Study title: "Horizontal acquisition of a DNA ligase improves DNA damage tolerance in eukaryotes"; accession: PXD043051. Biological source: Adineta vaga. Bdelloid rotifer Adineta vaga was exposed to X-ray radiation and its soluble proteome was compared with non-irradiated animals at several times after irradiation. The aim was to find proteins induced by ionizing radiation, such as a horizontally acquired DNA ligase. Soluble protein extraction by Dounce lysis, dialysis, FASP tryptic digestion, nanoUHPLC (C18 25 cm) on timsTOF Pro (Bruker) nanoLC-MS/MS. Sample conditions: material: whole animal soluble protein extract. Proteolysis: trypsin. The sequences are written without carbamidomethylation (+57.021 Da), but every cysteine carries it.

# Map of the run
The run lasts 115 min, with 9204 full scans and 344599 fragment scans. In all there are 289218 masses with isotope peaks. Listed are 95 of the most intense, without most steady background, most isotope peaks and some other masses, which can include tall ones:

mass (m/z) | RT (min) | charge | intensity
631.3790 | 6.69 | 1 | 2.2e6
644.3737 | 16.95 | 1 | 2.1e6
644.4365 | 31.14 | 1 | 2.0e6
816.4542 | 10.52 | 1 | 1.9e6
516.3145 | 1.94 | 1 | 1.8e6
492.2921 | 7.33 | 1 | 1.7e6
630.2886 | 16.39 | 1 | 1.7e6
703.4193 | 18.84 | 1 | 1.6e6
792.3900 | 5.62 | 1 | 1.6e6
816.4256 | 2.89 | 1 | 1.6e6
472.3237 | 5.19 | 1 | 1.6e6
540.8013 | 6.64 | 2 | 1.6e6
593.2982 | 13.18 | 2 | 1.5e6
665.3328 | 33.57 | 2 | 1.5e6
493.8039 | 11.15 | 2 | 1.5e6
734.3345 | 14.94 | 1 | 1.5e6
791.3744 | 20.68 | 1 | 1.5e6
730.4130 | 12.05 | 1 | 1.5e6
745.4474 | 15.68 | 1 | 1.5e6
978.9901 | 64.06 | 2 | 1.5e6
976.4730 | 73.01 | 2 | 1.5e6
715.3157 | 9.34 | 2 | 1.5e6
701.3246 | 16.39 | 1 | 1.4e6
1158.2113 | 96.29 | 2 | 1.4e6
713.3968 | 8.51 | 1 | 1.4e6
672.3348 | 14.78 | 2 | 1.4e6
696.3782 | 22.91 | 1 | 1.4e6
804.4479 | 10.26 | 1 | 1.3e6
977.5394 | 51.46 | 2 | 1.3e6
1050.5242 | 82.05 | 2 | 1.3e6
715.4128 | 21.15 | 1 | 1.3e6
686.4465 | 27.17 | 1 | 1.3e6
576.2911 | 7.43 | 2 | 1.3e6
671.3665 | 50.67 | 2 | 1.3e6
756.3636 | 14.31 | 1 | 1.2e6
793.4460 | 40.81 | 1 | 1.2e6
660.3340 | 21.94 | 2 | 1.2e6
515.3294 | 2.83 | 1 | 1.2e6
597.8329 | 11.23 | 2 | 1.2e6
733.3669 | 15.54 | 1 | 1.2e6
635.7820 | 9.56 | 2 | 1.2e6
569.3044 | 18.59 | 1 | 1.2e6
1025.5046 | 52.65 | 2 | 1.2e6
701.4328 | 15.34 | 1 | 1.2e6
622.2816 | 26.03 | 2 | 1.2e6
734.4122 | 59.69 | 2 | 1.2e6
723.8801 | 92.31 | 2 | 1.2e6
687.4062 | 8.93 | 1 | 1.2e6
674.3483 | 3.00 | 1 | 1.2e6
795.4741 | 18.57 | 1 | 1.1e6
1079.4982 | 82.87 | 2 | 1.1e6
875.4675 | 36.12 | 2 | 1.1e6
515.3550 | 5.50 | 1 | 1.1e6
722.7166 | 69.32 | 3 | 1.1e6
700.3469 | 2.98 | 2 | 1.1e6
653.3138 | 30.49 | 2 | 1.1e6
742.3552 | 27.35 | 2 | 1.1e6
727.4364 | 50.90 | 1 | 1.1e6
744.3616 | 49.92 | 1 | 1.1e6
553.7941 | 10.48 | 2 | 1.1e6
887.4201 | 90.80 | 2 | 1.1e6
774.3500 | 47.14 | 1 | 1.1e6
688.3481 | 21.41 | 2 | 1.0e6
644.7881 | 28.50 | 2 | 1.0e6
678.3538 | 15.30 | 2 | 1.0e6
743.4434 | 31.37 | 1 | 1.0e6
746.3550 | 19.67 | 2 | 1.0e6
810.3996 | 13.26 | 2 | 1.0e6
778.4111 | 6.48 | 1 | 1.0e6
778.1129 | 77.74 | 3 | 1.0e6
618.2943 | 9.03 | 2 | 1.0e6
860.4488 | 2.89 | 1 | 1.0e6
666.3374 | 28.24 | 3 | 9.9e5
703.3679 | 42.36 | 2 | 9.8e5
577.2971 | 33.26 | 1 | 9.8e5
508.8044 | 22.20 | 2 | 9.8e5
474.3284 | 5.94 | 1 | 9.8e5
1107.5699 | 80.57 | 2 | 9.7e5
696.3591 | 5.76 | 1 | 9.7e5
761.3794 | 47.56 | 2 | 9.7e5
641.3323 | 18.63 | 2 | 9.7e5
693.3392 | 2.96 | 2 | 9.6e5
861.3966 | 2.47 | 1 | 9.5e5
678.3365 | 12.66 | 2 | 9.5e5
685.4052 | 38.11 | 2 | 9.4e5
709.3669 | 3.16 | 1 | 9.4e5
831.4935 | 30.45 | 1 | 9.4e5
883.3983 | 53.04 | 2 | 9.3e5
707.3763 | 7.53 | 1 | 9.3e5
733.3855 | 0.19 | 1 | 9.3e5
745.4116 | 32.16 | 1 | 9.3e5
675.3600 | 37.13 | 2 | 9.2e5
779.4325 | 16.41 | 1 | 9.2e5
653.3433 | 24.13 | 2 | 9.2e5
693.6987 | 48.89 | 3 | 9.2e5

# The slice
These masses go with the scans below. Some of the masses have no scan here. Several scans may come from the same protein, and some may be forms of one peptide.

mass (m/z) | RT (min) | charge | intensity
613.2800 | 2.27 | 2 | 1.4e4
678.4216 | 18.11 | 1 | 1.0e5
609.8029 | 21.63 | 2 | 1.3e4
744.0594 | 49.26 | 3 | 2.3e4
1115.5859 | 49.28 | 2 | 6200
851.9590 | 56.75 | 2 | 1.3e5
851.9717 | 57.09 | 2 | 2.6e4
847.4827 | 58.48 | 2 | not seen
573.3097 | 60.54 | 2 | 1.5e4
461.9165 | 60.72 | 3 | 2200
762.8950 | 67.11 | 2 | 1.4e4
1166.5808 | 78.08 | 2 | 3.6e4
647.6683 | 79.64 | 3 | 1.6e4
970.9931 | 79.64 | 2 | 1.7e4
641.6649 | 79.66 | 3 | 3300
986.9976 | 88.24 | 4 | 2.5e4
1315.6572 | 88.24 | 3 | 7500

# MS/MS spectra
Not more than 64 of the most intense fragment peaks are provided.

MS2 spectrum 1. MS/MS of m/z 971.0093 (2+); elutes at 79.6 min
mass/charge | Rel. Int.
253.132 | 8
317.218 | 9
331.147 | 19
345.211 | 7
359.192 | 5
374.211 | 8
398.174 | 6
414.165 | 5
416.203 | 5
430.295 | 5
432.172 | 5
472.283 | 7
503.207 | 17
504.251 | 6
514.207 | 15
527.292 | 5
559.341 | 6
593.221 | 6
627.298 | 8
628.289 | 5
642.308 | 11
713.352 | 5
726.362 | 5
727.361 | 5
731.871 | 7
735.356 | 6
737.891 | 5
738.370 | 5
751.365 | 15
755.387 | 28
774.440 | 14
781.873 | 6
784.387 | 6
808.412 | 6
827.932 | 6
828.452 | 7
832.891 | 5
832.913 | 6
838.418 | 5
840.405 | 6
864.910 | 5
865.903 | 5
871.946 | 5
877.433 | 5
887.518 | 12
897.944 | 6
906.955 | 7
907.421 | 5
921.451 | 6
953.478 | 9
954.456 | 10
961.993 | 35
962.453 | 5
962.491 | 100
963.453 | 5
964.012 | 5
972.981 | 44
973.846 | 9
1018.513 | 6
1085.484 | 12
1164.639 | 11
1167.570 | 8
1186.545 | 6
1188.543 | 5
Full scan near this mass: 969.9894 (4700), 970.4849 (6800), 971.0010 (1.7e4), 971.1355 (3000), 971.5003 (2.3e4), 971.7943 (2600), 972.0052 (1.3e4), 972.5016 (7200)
Best candidate: QASTDFKQ[Deamidated]FITNELGLK (prob. 65%); alternatively none of these (prob. 35%)
Source protein: Alanine--glyoxylate aminotransferase (EDS130_LOCUS25569, A0A813QG43, Adineta ricciae), if the peptide is right
Fragment assignments:
317.218 y3
430.295 y4
503.207 b5
559.341 y5
774.440 y7
827.932 y14^2
832.891 b15-NH3^2
887.518 y8
897.944 b16^2
906.955 y16^2
907.421 b8
961.993 precursor-H2O^2
962.491 precursor-NH3^2
1167.570 b10

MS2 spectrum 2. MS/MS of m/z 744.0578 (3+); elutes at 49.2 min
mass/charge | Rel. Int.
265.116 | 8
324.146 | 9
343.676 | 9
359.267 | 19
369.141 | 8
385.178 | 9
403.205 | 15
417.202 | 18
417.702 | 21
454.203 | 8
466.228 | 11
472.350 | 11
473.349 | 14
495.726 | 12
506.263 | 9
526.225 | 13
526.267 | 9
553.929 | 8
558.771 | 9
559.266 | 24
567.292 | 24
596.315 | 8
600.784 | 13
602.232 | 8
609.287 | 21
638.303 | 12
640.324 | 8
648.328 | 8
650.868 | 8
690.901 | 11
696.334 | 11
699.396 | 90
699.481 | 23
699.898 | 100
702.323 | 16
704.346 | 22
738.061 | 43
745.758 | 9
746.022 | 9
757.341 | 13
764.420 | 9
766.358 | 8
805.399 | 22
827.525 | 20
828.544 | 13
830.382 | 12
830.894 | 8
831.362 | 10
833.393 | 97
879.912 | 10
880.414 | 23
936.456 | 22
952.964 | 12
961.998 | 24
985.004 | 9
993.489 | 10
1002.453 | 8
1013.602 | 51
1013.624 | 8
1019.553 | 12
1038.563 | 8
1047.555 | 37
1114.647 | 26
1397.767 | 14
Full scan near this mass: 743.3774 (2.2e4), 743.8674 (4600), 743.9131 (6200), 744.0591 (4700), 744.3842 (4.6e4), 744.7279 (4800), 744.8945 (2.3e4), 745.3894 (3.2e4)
Best candidate: HGIGTTHEPWTGEQGAVLLVK (prob. 99%)
Source protein: ChrR-like cupin domain-containing protein (EDS130_LOCUS19547, A0A814NHM3, Adineta ricciae)
Fragment assignments:
343.676 b7-H2O^2
359.267 y3
417.202 b8^2
472.350 y4
558.771 b10^2
567.292 b6
609.287 b11^2
650.868 y12^2
699.396 y13^2
699.481 y7
699.898 y13^2 iso1
702.323 b13^2
704.346 b7
738.061 precursor-H2O^3
757.341 b14-H2O^2
766.358 b14^2
805.399 a8
827.525 y8
830.382 b16^2
833.393 b8
879.912 b17^2
936.456 b18^2
961.998 y18^2
1013.602 y10
1114.647 y11
1397.767 y13

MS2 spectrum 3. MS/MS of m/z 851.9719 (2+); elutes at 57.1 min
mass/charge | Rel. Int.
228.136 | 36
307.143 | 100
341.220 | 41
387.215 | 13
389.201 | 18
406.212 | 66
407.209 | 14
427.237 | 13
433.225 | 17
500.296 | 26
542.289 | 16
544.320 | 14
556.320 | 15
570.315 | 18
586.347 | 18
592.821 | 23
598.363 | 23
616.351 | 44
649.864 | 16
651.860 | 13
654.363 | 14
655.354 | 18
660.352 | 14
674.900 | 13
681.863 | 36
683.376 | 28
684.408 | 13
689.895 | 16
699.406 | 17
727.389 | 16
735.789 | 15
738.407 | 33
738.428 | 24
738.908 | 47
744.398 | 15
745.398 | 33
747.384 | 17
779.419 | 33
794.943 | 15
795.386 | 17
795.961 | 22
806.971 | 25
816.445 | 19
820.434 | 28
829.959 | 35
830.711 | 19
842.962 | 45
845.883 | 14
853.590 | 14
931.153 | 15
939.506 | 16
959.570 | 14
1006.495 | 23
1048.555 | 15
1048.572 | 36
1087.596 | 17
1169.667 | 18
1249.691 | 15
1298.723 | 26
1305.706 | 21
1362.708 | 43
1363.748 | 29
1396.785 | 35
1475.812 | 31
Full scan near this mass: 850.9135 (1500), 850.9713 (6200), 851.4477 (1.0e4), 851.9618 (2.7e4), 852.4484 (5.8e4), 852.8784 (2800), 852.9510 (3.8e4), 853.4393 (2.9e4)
Best candidate: NILGGTVFREPIVCK (prob. 75%); alternatively none of these (prob. 25%)
Fragment assignments:
228.136 b2
307.143 y2
341.220 b3
406.212 y3
556.320 b6
592.821 b11^2
616.351 y5
681.863 y12^2
689.895 b13-H2O^2
727.389 y6-H2O
738.407 y13^2
738.908 y13^2 iso1
745.398 y6
794.943 y14^2
842.962 precursor-H2O^2
1048.555 y8
1087.596 b10
1305.706 y11
1362.708 y12
1396.785 b13
1475.812 y13

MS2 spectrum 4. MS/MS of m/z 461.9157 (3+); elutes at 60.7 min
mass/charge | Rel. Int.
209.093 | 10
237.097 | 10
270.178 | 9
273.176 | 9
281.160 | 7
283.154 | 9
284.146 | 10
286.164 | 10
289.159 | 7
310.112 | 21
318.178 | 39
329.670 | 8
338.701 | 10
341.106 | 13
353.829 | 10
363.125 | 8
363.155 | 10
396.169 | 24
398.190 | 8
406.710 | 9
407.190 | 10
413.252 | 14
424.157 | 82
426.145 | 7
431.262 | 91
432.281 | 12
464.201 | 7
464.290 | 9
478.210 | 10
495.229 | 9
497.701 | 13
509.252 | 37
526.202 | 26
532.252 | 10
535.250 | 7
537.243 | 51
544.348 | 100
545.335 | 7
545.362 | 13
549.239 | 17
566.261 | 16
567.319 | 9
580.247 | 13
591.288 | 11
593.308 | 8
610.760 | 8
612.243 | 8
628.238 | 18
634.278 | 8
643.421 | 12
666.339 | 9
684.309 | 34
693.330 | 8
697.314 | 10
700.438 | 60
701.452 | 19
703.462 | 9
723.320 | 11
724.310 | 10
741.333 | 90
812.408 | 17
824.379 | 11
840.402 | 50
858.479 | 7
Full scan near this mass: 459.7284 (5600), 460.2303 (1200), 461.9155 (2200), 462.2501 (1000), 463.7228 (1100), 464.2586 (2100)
Best candidate: GDHNIFGVLIGNK (prob. 99%)
Source protein: Uncharacterized protein (EDS130_LOCUS7647, A0A813WV90, Adineta ricciae)
Fragment assignments:
310.112 b3
318.178 y3
413.252 y4-H2O
424.157 b4
431.262 y4
509.252 a5
537.243 b5
544.348 y5
643.421 y6
684.309 b6
700.438 y7
723.320 b7-H2O
724.310 b7-NH3
741.333 b7
812.408 a8
840.402 b8

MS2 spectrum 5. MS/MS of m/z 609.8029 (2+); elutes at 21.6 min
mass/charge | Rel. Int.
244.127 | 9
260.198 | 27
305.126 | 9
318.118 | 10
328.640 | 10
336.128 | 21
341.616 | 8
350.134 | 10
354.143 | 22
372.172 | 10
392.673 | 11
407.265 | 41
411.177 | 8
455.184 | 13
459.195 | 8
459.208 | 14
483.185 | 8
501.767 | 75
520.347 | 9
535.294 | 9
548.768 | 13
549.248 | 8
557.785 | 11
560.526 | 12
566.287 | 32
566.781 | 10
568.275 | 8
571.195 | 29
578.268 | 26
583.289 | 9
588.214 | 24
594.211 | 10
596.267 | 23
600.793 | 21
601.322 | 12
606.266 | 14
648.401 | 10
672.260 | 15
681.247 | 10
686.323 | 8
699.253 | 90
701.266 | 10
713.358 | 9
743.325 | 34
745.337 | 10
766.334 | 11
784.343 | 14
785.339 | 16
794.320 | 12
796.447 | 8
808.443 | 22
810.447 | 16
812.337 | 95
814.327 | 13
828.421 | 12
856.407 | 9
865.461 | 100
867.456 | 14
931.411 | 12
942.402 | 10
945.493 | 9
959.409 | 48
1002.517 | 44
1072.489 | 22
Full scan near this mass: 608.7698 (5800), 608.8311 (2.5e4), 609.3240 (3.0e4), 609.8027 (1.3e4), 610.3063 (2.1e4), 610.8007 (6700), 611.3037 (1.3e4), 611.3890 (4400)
Best candidate: SEHGCQLFIK (prob. 99%)
Source protein: ChrR-like cupin domain-containing protein (EDS130_LOCUS19547, A0A814NHM3, Adineta ricciae)
Fragment assignments:
260.198 y2
336.128 b3-H2O
341.616 b6-NH3^2
350.134 b6^2
354.143 b3
407.265 y3
501.767 y8^2
520.347 y4
549.248 int(CQLF)
566.287 y9^2
571.195 b5
600.793 precursor-H2O^2
648.401 y5
681.247 b6-H2O
699.253 b6
784.343 a7
794.320 b7-H2O
808.443 y6
812.337 b7
865.461 y7
931.411 a8
959.409 b8
1002.517 y8
1072.489 b9

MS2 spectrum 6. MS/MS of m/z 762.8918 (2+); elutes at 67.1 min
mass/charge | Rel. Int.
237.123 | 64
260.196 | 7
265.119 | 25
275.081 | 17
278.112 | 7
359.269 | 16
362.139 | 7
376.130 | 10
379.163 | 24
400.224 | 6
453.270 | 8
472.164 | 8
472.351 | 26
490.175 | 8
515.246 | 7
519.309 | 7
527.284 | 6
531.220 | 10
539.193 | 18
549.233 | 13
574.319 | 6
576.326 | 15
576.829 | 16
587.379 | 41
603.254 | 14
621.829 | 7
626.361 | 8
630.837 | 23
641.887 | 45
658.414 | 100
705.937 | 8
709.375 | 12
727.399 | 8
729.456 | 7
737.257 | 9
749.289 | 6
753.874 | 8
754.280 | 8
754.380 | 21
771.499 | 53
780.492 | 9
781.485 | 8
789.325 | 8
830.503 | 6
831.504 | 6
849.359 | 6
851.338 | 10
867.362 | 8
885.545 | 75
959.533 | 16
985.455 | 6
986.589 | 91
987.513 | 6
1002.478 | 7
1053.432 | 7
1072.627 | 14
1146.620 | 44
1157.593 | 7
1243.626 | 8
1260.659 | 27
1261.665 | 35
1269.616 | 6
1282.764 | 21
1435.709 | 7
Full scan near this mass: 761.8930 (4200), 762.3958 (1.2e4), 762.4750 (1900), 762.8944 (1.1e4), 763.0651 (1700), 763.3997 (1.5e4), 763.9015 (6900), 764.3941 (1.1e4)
Best candidate: TYNCTNLADLVLK (prob. 99%)
Source protein: Uncharacterized protein (EDS130_LOCUS7647, A0A813WV90, Adineta ricciae)
Fragment assignments:
237.123 a2
260.196 y2
265.119 b2
275.081 int(NC)
278.112 int(YN)
359.269 y3
362.139 b3-NH3
376.130 int(NCT)
379.163 b3
472.351 y4
490.175 int(NCTN)
539.193 b4
587.379 y5
621.829 y11-H2O^2
630.837 y11^2
658.414 y6
737.257 b6-NH3
754.280 b6
754.380 precursor-NH3^2
771.499 y7
849.359 b7-H2O
867.362 b7
885.545 y8
986.589 y9
1053.432 b9
1146.620 y10
1243.626 y11-NH3
1260.659 y11
1261.665 y11 iso1

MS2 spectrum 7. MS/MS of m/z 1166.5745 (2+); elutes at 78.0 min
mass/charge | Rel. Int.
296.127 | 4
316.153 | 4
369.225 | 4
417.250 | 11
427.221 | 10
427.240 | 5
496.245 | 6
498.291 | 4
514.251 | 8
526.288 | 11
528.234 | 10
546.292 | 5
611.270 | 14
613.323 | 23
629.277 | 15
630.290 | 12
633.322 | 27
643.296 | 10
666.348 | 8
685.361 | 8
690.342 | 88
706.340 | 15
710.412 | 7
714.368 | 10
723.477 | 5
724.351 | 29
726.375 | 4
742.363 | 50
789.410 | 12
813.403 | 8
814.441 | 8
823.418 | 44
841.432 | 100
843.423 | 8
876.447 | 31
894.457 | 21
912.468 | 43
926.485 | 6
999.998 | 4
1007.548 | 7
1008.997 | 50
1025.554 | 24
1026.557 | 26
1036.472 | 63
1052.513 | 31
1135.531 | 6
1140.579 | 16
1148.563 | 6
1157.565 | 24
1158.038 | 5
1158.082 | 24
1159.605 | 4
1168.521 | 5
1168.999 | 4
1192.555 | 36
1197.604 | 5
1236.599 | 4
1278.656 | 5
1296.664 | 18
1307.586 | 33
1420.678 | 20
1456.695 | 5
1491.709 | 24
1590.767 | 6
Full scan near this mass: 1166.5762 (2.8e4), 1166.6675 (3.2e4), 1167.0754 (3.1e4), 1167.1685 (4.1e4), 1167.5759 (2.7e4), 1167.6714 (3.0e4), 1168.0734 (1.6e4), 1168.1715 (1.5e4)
Best candidate: EVSPDTLVALDGVCSVGSEEIR (prob. 99%)
Source protein: Alanine--glyoxylate aminotransferase (EDS130_LOCUS25569, A0A813QG43, Adineta ricciae)
Fragment assignments:
316.153 b3
417.250 y3
427.221 int(PDTL)
526.288 int(PDTLV)
528.234 b5
546.292 y4
611.270 b6-H2O
629.277 b6
633.322 y5
690.342 y6
714.368 a7
724.351 b7-H2O
742.363 b7
789.410 y7
823.418 b8-H2O
841.432 b8
843.423 y16-H2O^2
876.447 y8
894.457 b9-H2O
912.468 b9
999.998 y19-H2O^2
1007.548 b10-H2O
1008.997 y19^2
1025.554 b10
1026.557 b10 iso1
1036.472 y9
1052.513 y20^2
1135.531 y10
1140.579 b11
1157.565 precursor-H2O^2
1158.038 precursor-NH3^2
1192.555 y11
1197.604 b12
1278.656 b13-H2O
1296.664 b13
1307.586 y12
1420.678 y13
1456.695 b14
1491.709 y14
1590.767 y15

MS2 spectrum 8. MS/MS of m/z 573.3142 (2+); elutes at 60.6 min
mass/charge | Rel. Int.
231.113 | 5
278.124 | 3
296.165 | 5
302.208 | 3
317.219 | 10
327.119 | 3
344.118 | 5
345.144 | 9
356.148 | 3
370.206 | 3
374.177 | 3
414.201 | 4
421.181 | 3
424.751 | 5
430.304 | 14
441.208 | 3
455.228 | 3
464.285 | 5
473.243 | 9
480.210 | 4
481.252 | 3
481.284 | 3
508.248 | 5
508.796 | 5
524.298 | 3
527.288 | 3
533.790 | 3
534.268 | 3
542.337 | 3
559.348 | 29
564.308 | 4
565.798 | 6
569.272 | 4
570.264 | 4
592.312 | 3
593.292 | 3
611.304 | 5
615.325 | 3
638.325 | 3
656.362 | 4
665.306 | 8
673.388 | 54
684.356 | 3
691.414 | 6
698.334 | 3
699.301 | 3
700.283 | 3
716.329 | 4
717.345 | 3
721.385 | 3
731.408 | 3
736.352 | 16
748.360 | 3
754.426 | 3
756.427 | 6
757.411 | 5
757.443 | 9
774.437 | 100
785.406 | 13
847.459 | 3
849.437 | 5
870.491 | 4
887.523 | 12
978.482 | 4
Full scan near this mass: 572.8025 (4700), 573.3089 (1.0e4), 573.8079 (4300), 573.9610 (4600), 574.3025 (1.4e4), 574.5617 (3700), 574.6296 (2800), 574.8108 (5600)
Best candidate: [Gln->pyro-Glu]-QFITNELGLK (prob. 99%)
Source protein: Alanine--glyoxylate aminotransferase (EDS130_LOCUS25569, A0A813QG43, Adineta ricciae)
Fragment assignments:
231.113 a2
317.219 y3
345.144 int(TNE)
414.201 int(NELG)
430.304 y4
455.228 b4-H2O
473.243 b4
508.796 y9-H2O^2
559.348 y5
564.308 precursor-H2O^2
569.272 b5-H2O
570.264 b5-NH3
656.362 y6-NH3
673.388 y6
699.301 b6-NH3
716.329 b6
756.427 y7-H2O
757.411 y7-NH3
774.437 y7
870.491 y8-NH3
887.523 y8

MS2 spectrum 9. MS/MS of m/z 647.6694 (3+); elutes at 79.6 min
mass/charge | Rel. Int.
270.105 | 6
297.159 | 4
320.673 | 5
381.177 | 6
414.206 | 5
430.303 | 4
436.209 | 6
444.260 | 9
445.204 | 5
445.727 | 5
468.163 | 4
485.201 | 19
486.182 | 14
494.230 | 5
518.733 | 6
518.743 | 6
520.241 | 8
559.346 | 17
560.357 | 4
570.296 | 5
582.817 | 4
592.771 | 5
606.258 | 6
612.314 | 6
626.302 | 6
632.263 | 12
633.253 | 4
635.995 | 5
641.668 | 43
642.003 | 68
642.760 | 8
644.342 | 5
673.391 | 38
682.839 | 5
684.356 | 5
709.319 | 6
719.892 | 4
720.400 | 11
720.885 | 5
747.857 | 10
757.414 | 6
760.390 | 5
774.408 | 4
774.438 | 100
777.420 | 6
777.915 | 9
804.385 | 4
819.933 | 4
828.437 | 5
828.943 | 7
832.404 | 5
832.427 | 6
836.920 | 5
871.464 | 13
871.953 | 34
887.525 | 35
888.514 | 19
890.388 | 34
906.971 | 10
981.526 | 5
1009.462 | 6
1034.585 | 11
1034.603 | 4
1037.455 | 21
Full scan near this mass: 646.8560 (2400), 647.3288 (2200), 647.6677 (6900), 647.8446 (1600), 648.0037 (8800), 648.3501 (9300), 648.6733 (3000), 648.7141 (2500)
Against scan 8, the neutral mass is about 795.37 Da heavier. Recurring here: scan 8's y4, y5, y6, y7 and y8.
Best candidate: QASTDFKQ[Deamidated]FITNELGLK (prob. 98%)
Source protein: Alanine--glyoxylate aminotransferase (EDS130_LOCUS25569, A0A813QG43, Adineta ricciae)
Fragment assignments:
270.105 b3-NH3
381.177 b7-NH3^2
430.303 y4
444.260 y8^2
445.204 b8-H2O^2
485.201 b5-H2O
486.182 b5-NH3
518.743 b9-H2O^2
520.241 int(DFKQ[Deamidated])
559.346 y5
626.302 b11-NH3^2
632.263 b6-H2O
633.253 b6-NH3
641.668 precursor-H2O^3
642.003 precursor-NH3^3
673.391 y6
682.839 b12-H2O^2
719.892 y12^2
757.414 y7-NH3
774.438 y7
777.420 y13^2
777.915 y13^2 iso1
804.385 b14-NH3^2
832.404 b15-H2O^2
871.464 y15^2
887.525 y8
890.388 b8-NH3
906.971 y16^2
1034.585 y9
1037.455 b9-NH3

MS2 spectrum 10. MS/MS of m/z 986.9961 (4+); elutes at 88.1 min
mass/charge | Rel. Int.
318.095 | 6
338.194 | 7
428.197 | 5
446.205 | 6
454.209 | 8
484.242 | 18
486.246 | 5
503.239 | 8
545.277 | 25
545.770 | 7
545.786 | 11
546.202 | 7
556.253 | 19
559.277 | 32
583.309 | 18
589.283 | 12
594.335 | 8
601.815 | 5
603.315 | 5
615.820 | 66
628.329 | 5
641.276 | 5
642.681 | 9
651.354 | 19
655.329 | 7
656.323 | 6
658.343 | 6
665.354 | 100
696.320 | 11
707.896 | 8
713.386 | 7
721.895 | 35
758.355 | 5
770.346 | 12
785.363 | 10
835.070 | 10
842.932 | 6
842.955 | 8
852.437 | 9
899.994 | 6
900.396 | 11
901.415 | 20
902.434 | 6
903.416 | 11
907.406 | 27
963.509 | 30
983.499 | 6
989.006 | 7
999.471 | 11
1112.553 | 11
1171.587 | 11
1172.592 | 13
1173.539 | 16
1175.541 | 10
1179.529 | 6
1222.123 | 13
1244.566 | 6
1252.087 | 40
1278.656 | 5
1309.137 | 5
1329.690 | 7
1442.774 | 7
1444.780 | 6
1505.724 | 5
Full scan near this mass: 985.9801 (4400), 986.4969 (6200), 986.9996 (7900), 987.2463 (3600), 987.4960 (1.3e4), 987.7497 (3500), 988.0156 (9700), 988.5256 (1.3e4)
Best candidate: [Acetyl]-TFHQVDHPLLVIPGSIEVSDDVLFANASPSQSHMSK (prob. 90%)
Source protein: Alanine--glyoxylate aminotransferase (EDS130_LOCUS25569, A0A813QG43, Adineta ricciae)
Fragment assignments:
318.095 int(SDD)
428.197 b3
454.209 b7^2
484.242 y4-H2O
556.253 b4
559.277 b9^2
583.309 int(PGSIEV)
589.283 y5
615.820 b10^2
642.681 b17^3
655.329 b5
665.354 b11^2
696.320 y13^2
713.386 b12-NH3^2
721.895 b12^2
770.346 b6
835.070 y24^3
901.415 y8
907.406 b7
963.509 b17^2
1171.587 b21^2
1173.539 y11
1244.566 y12
1252.087 y24^2
1329.690 b11
1442.774 b12

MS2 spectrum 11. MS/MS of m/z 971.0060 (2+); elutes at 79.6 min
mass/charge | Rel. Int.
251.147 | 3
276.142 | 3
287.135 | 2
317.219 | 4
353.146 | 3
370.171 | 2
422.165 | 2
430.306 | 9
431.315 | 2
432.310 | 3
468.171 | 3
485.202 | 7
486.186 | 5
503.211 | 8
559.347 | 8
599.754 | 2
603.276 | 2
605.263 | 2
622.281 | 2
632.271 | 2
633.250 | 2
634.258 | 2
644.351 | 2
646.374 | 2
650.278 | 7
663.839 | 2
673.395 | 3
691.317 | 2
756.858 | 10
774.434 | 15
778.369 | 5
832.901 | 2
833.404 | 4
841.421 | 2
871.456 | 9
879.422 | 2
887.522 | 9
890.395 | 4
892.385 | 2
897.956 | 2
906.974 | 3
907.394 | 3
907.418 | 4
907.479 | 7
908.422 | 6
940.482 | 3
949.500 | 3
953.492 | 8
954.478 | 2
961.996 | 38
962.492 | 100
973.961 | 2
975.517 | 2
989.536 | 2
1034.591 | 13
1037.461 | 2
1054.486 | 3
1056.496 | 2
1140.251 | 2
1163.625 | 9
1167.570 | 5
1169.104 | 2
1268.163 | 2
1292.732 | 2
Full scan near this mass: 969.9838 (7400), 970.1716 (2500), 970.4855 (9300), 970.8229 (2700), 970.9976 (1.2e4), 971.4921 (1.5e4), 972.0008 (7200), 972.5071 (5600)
The same neutral mass as scan 9, in a different charge state and at about the same time. The peaks in common include scan 9's y4, y5, y6, y7, y8, y9, y15^2 and y16^2.
Best candidate: QASTDFKQ[Deamidated]FITNELGLK (prob. 99%)
Source protein: Alanine--glyoxylate aminotransferase (EDS130_LOCUS25569, A0A813QG43, Adineta ricciae)
Fragment assignments:
287.135 b3
317.219 y3
370.171 b4-H2O
430.306 y4
485.202 b5-H2O
486.186 b5-NH3
503.211 b5
559.347 y5
622.281 a6
632.271 b6-H2O
633.250 b6-NH3
646.374 y11^2
650.278 b6
673.395 y6
774.434 y7
778.369 b7
832.901 b15-NH3^2
833.404 b15-NH3^2 iso1
871.456 y15^2
879.422 a8
887.522 y8
890.395 b8-NH3
897.956 b16^2
906.974 y16^2
907.418 b8
961.996 precursor-H2O^2
962.492 precursor-NH3^2
1034.591 y9
1037.461 b9-NH3
1054.486 b9
1163.625 y10
1167.570 b10

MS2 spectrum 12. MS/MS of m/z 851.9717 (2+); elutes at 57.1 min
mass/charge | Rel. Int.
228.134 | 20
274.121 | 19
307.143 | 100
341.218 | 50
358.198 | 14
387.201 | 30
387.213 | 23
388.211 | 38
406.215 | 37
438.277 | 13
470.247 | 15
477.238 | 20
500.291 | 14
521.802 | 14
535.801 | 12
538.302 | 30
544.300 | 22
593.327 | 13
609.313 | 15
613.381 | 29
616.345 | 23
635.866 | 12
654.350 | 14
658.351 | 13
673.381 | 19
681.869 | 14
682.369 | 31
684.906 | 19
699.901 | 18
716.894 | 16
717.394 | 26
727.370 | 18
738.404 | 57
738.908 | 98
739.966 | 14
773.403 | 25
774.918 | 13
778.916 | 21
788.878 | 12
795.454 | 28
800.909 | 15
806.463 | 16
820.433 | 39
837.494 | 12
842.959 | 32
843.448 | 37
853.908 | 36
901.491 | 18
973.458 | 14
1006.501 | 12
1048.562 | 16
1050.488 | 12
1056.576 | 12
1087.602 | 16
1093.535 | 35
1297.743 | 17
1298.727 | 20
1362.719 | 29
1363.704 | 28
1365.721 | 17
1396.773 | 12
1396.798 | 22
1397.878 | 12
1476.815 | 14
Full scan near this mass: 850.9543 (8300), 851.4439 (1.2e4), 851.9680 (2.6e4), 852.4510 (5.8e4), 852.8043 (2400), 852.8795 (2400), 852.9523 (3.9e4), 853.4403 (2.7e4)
Best candidate: NILGGTVFREPIVCK (prob. 75%); alternatively none of these (prob. 25%)
Fragment assignments:
228.134 b2
307.143 y2
341.218 b3
406.215 y3
470.247 int(PIVC)
538.302 b6-H2O
544.300 b10^2
616.345 y5
681.869 y12^2
727.370 y6-H2O
738.404 y13^2
738.908 y13^2 iso1
778.916 b14^2
842.959 precursor-H2O^2
843.448 precursor-NH3^2
901.491 y7
1048.562 y8
1087.602 b10
1297.743 b12
1362.719 y12
1396.798 b13

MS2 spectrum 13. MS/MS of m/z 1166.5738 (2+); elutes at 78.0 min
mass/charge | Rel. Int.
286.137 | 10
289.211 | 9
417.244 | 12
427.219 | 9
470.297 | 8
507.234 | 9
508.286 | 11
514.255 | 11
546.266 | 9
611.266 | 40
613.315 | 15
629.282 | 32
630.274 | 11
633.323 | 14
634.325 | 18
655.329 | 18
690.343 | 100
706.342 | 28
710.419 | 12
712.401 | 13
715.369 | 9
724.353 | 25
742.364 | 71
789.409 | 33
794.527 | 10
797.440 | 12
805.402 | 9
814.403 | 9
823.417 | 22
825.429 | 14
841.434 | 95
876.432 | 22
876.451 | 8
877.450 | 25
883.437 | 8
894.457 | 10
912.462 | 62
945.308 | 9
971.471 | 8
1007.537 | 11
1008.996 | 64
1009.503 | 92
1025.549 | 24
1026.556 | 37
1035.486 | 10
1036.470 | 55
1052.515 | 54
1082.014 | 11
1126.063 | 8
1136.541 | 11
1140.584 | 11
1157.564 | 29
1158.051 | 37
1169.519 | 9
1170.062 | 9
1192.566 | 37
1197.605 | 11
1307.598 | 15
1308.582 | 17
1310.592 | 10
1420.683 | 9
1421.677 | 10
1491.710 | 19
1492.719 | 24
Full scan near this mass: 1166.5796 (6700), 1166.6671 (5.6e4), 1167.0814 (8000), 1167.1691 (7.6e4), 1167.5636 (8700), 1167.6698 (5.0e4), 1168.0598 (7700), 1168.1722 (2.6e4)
Same precursor as scan 7 and at about the same time. Shared peaks include that scan's y8, y9, y11, y12, y13, y14, y19^2 and y20^2.
Best candidate: EVSPDTLVALDGVCSVGSEEIR (prob. 99%)
Source protein: Alanine--glyoxylate aminotransferase (EDS130_LOCUS25569, A0A813QG43, Adineta ricciae)
Fragment assignments:
417.244 y3
427.219 int(PDTL)
611.266 b6-H2O
629.282 b6
633.323 y5
690.343 y6
724.353 b7-H2O
742.364 b7
789.409 y7
823.417 b8-H2O
841.434 b8
876.451 y8
894.457 b9-H2O
912.462 b9
1007.537 b10-H2O
1008.996 y19^2
1009.503 y19^2 iso1
1025.549 b10
1036.470 y9
1052.515 y20^2
1140.584 b11
1157.564 precursor-H2O^2
1158.051 precursor-NH3^2
1192.566 y11
1197.605 b12
1307.598 y12
1420.683 y13
1421.677 y13 iso1
1491.710 y14
1492.719 y14 iso1

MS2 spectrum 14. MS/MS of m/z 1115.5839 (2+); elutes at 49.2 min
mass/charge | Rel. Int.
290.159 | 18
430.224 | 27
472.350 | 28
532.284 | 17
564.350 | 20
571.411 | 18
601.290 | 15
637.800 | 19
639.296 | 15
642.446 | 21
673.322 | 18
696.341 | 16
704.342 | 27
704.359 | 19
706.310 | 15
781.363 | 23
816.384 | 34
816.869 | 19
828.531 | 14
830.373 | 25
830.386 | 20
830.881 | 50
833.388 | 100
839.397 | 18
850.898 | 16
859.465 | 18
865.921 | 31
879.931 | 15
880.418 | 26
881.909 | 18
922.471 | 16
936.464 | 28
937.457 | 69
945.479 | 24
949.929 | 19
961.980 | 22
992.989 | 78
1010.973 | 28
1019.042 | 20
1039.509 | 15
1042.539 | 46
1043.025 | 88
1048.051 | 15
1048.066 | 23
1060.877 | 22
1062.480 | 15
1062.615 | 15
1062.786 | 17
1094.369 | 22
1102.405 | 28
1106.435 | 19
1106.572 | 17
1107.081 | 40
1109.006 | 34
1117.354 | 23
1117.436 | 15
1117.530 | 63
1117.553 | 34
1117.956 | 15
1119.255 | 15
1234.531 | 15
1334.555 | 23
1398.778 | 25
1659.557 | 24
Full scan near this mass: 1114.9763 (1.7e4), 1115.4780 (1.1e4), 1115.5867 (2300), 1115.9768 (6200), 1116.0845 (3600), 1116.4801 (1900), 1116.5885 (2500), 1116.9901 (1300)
The same neutral mass as scan 2, in a different charge state and at about the same time. The peaks in common include scan 2's b7, b8, b16^2, b17^2, b18^2 and y4.
Best candidate: HGIGTTHEPWTGEQGAVLLVK (prob. 90%)
Source protein: ChrR-like cupin domain-containing protein (EDS130_LOCUS19547, A0A814NHM3, Adineta ricciae)
Fragment assignments:
290.159 b3-H2O
472.350 y4
571.411 y5
637.800 b12^2
642.446 y6
704.342 b7
830.373 b16^2
830.881 b16^2 iso1
833.388 b8
879.931 b17^2
936.464 b18^2
992.989 b19^2
1042.539 b20^2
1106.572 precursor-H2O^2
1107.081 precursor-NH3^2

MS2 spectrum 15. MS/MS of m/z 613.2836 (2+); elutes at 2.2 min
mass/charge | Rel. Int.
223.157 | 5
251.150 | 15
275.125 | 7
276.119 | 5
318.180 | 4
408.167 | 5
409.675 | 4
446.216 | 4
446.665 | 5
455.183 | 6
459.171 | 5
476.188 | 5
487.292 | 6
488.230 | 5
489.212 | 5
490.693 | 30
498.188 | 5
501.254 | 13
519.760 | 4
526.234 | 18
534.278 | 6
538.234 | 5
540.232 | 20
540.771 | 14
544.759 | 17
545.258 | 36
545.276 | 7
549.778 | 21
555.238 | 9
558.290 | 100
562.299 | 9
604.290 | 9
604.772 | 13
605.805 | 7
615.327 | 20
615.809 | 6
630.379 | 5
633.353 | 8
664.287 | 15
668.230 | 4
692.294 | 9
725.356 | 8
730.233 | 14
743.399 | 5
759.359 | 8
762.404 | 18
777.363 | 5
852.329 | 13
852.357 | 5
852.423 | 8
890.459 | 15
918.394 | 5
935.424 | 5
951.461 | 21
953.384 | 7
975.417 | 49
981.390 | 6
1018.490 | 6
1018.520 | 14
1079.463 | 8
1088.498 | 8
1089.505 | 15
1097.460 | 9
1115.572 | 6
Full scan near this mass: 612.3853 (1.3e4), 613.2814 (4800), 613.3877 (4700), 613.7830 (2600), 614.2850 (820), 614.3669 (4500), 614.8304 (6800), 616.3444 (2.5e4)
Best candidate: HLGSCHCGAVK (prob. 99%)
Source protein: CENP-V/GFA domain-containing protein (IZO911_LOCUS8580, A0A818I529, Adineta steineri)
Fragment assignments:
223.157 a2
251.150 b2
455.183 b8^2
490.693 b9^2
534.278 y5
540.232 b10^2
544.759 y10^2
555.238 b5
604.772 precursor-NH3^2
692.294 b6
852.329 b7
918.394 y8
975.417 y9
1079.463 b10
1088.498 y10

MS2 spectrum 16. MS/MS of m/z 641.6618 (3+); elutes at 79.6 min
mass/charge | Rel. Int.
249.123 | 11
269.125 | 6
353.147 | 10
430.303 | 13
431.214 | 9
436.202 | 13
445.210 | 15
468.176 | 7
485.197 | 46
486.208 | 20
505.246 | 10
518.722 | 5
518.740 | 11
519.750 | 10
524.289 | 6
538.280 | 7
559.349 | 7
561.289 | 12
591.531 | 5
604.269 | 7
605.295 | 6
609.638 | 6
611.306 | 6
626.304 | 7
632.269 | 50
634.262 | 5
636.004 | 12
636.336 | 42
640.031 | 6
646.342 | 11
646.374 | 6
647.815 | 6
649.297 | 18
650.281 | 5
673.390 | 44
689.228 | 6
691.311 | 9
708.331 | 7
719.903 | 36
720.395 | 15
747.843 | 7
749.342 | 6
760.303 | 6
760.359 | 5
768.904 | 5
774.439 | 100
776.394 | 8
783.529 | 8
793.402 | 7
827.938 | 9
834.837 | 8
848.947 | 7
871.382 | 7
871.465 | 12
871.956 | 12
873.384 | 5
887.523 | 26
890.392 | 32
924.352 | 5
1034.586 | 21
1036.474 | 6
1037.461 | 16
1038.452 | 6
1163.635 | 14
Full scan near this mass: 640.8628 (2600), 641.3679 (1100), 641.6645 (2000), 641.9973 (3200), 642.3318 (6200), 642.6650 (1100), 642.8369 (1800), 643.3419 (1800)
Relative to scan 8, this peptide measures about 777.35 Da heavier. Recurring here: scan 8's y4, y5, y6, y7 and y8.
Best candidate: [Gln->pyro-Glu]-QASTDFKQFITNELGLK (prob. 90%)
Source protein: Alanine--glyoxylate aminotransferase (EDS130_LOCUS25569, A0A813QG43, Adineta ricciae)
Fragment assignments:
353.147 b4-H2O
430.303 y4
436.202 b8-H2O^2
445.210 b8^2
468.176 b5-H2O
518.740 b9^2
559.349 y5
673.390 y6
774.439 y7
887.523 y8
1034.586 y9
1036.474 b9

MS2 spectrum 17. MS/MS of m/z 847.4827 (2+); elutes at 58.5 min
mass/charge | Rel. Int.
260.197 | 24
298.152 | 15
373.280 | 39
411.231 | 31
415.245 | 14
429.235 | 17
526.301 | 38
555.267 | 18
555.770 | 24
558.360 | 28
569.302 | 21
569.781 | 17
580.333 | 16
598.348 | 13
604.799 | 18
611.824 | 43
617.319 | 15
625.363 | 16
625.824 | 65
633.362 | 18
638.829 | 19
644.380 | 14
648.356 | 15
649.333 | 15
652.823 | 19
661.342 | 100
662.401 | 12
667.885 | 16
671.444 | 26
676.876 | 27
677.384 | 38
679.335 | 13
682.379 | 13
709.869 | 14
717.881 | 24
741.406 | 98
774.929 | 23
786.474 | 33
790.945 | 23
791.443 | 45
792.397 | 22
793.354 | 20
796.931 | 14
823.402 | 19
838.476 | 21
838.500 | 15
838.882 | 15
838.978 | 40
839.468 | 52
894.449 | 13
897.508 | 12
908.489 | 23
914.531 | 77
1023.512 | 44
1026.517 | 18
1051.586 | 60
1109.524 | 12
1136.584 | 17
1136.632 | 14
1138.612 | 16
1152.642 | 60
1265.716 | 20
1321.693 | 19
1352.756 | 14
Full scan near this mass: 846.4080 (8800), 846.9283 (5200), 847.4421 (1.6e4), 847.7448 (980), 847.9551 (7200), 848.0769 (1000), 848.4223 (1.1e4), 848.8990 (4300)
Best candidate: IVESLTHQDINALLK (prob. 99%)
Source protein: Uncharacterized protein (XAT740_LOCUS1469, A0A813QRN9, Adineta ricciae)
Fragment assignments:
260.197 y2
373.280 y3
411.231 b4-H2O
429.235 b4
526.301 y9^2
558.360 y5
617.319 b11-NH3^2
625.363 b6-H2O
625.824 b11^2
633.362 y11^2
652.823 b12-NH3^2
661.342 b12^2
667.885 y12-H2O^2
671.444 y6
676.876 y12^2
677.384 y12^2 iso1
717.881 b13^2
741.406 y13^2
786.474 y7
790.945 y14^2
838.476 precursor-H2O^2
838.978 precursor-NH3^2
897.508 y8-NH3
908.489 b8
914.531 y8
1023.512 b9
1051.586 y9
1136.584 b10
1152.642 y10
1265.716 y11
1321.693 b12
1352.756 y12

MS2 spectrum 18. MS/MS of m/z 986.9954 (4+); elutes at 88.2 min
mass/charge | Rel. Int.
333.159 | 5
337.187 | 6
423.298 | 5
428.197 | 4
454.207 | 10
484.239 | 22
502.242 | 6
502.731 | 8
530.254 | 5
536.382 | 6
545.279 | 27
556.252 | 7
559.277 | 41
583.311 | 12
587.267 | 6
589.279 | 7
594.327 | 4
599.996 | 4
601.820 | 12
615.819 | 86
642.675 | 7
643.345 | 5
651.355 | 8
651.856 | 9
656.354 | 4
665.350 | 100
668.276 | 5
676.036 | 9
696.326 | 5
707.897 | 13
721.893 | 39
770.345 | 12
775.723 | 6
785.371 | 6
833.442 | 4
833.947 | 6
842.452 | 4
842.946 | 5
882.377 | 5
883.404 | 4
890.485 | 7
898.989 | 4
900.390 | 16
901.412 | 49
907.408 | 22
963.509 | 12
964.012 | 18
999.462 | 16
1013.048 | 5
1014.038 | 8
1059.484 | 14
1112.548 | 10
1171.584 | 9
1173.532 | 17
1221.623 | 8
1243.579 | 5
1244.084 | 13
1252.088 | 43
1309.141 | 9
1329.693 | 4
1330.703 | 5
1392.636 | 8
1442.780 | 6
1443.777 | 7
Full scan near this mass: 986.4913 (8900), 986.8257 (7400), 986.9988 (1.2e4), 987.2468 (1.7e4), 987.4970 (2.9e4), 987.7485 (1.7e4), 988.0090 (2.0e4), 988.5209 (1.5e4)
Same precursor as scan 10 and at about the same time. The peaks in common include that scan's b17^2, b17^3, b21^2, y5, y8, y11, y13^2 and y24^2.
Best candidate: [Acetyl]-TFHQVDHPLLVIPGSIEVSDDVLFANASPSQSHMSK (prob. 99%)
Source protein: Alanine--glyoxylate aminotransferase (EDS130_LOCUS25569, A0A813QG43, Adineta ricciae)
Fragment assignments:
423.298 int(PLLV)
428.197 b3
454.207 b7^2
484.239 y4-H2O
502.242 y4
502.731 b8^2
530.254 y10^2
536.382 int(PLLVI)
556.252 b4
559.277 b9^2
583.311 int(PGSIEV)
587.267 y11^2
589.279 y5
615.819 b10^2
642.675 b17^3
656.354 b11-H2O^2
665.350 b11^2
696.326 y13^2
721.893 b12^2
770.345 b6
833.442 b15-H2O^2
833.947 b15-NH3^2
842.452 b15^2
883.404 y8-H2O
890.485 b16-NH3^2
898.989 b16^2
901.412 y8
907.408 b7
963.509 b17^2
964.012 b17^2 iso1
1013.048 b18^2
1059.484 y10
1171.584 b21^2
1173.532 y11
1243.579 y24-NH3^2
1244.084 y24-NH3^2 iso1
1252.088 y24^2
1329.693 b11
1330.703 b11 iso1
1442.780 b12
1443.777 b12 iso1

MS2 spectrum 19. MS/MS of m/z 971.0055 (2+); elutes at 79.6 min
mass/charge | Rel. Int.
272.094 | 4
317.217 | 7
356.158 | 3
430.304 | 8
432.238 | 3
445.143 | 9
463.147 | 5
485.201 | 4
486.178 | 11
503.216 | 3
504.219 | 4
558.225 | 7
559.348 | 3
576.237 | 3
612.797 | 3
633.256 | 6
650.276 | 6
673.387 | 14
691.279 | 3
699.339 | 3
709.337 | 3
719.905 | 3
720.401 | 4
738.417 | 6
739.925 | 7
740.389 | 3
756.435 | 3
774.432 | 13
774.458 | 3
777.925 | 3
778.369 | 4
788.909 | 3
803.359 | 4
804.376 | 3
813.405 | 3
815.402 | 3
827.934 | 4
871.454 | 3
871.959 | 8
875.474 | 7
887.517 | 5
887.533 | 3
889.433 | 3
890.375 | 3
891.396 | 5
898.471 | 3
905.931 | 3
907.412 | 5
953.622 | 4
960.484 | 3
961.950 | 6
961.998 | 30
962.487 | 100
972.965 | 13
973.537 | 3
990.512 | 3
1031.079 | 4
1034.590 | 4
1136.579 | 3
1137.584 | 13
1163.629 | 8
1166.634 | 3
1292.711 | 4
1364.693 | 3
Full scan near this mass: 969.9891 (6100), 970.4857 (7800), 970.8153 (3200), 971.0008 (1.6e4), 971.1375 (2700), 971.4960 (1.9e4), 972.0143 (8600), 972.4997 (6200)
Same precursor as scan 11 and at about the same time. Recurring here: scan 11's y4, y5, y6, y7, y8, y9, y10 and y15^2.
Best candidate: QASTDFKQ[Deamidated]FITNELGLK (prob. 99%)
Source protein: Alanine--glyoxylate aminotransferase (EDS130_LOCUS25569, A0A813QG43, Adineta ricciae)
Fragment assignments:
317.217 y3
430.304 y4
485.201 b5-H2O
486.178 b5-NH3
503.216 b5
559.348 y5
633.256 b6-NH3
650.276 b6
673.387 y6
719.905 y12^2
720.401 y12^2 iso1
756.435 y7-H2O
774.432 y7
778.369 b7
804.376 b14-NH3^2
827.934 y14^2
871.454 y15^2
887.517 y8
889.433 b16-NH3^2
890.375 b8-NH3
898.471 y16-NH3^2
907.412 b8
961.998 precursor-H2O^2
962.487 precursor-NH3^2
1034.590 y9
1163.629 y10

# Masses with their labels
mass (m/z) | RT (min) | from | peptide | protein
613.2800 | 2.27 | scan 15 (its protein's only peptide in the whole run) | HLGSCHCGAVK | CENP-V/GFA domain-containing protein (A0A818I529) (rests on one peptide)
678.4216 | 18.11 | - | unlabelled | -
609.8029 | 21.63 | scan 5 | SEHGCQLFIK | ChrR-like cupin domain-containing protein (A0A814NHM3)
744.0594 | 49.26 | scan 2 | HGIGTTHEPWTGEQGAVLLVK | ChrR-like cupin domain-containing protein (A0A814NHM3)
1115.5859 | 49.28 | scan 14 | HGIGTTHEPWTGEQGAVLLVK | ChrR-like cupin domain-containing protein (A0A814NHM3)
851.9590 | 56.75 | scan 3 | NILGGTVFREPIVCK (uncertain) | -
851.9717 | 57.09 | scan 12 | NILGGTVFREPIVCK (uncertain) | -
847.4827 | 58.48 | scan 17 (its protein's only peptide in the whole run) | IVESLTHQDINALLK | Uncharacterized protein (A0A813QRN9) (rests on one peptide)
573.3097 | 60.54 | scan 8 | [Gln->pyro-Glu]-QFITNELGLK | Alanine--glyoxylate aminotransferase (A0A813QG43)
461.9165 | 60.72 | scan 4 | GDHNIFGVLIGNK | Uncharacterized protein (A0A813WV90)
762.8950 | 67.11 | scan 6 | TYNCTNLADLVLK | Uncharacterized protein (A0A813WV90)
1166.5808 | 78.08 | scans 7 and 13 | EVSPDTLVALDGVCSVGSEEIR | Alanine--glyoxylate aminotransferase (A0A813QG43)
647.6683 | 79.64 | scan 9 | QASTDFKQ[Deamidated]FITNELGLK | Alanine--glyoxylate aminotransferase (A0A813QG43)
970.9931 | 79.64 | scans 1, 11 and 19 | QASTDFKQ[Deamidated]FITNELGLK | Alanine--glyoxylate aminotransferase (A0A813QG43)
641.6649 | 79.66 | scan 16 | [Gln->pyro-Glu]-QASTDFKQFITNELGLK | Alanine--glyoxylate aminotransferase (A0A813QG43)
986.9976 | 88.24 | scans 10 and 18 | [Acetyl]-TFHQVDHPLLVIPGSIEVSDDVLFANASPSQSHMSK | Alanine--glyoxylate aminotransferase (A0A813QG43)
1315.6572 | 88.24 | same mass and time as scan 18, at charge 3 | [Acetyl]-TFHQVDHPLLVIPGSIEVSDDVLFANASPSQSHMSK | Alanine--glyoxylate aminotransferase (A0A813QG43)

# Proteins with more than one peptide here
- Scans 2, 5 and 14: 2 peptides of ChrR-like cupin domain-containing protein (EDS130_LOCUS19547, A0A814NHM3, Adineta ricciae). These scans cover residues 89-109 and 223-232 of its 244 residues.
- Scans 4 and 6: 2 peptides of Uncharacterized protein (EDS130_LOCUS7647, A0A813WV90, Adineta ricciae). These scans cover residues 35-47 and 112-124 of its 190 residues.
- Scans 7, 8, 9, 10, 11, 13, 16, 18 and 19: 4 peptides of Alanine--glyoxylate aminotransferase (EDS130_LOCUS25569, A0A813QG43, Adineta ricciae). These scans cover residues 2-37, 161-182 and 282-298 of its 388 residues. Scan 1 may belong here too.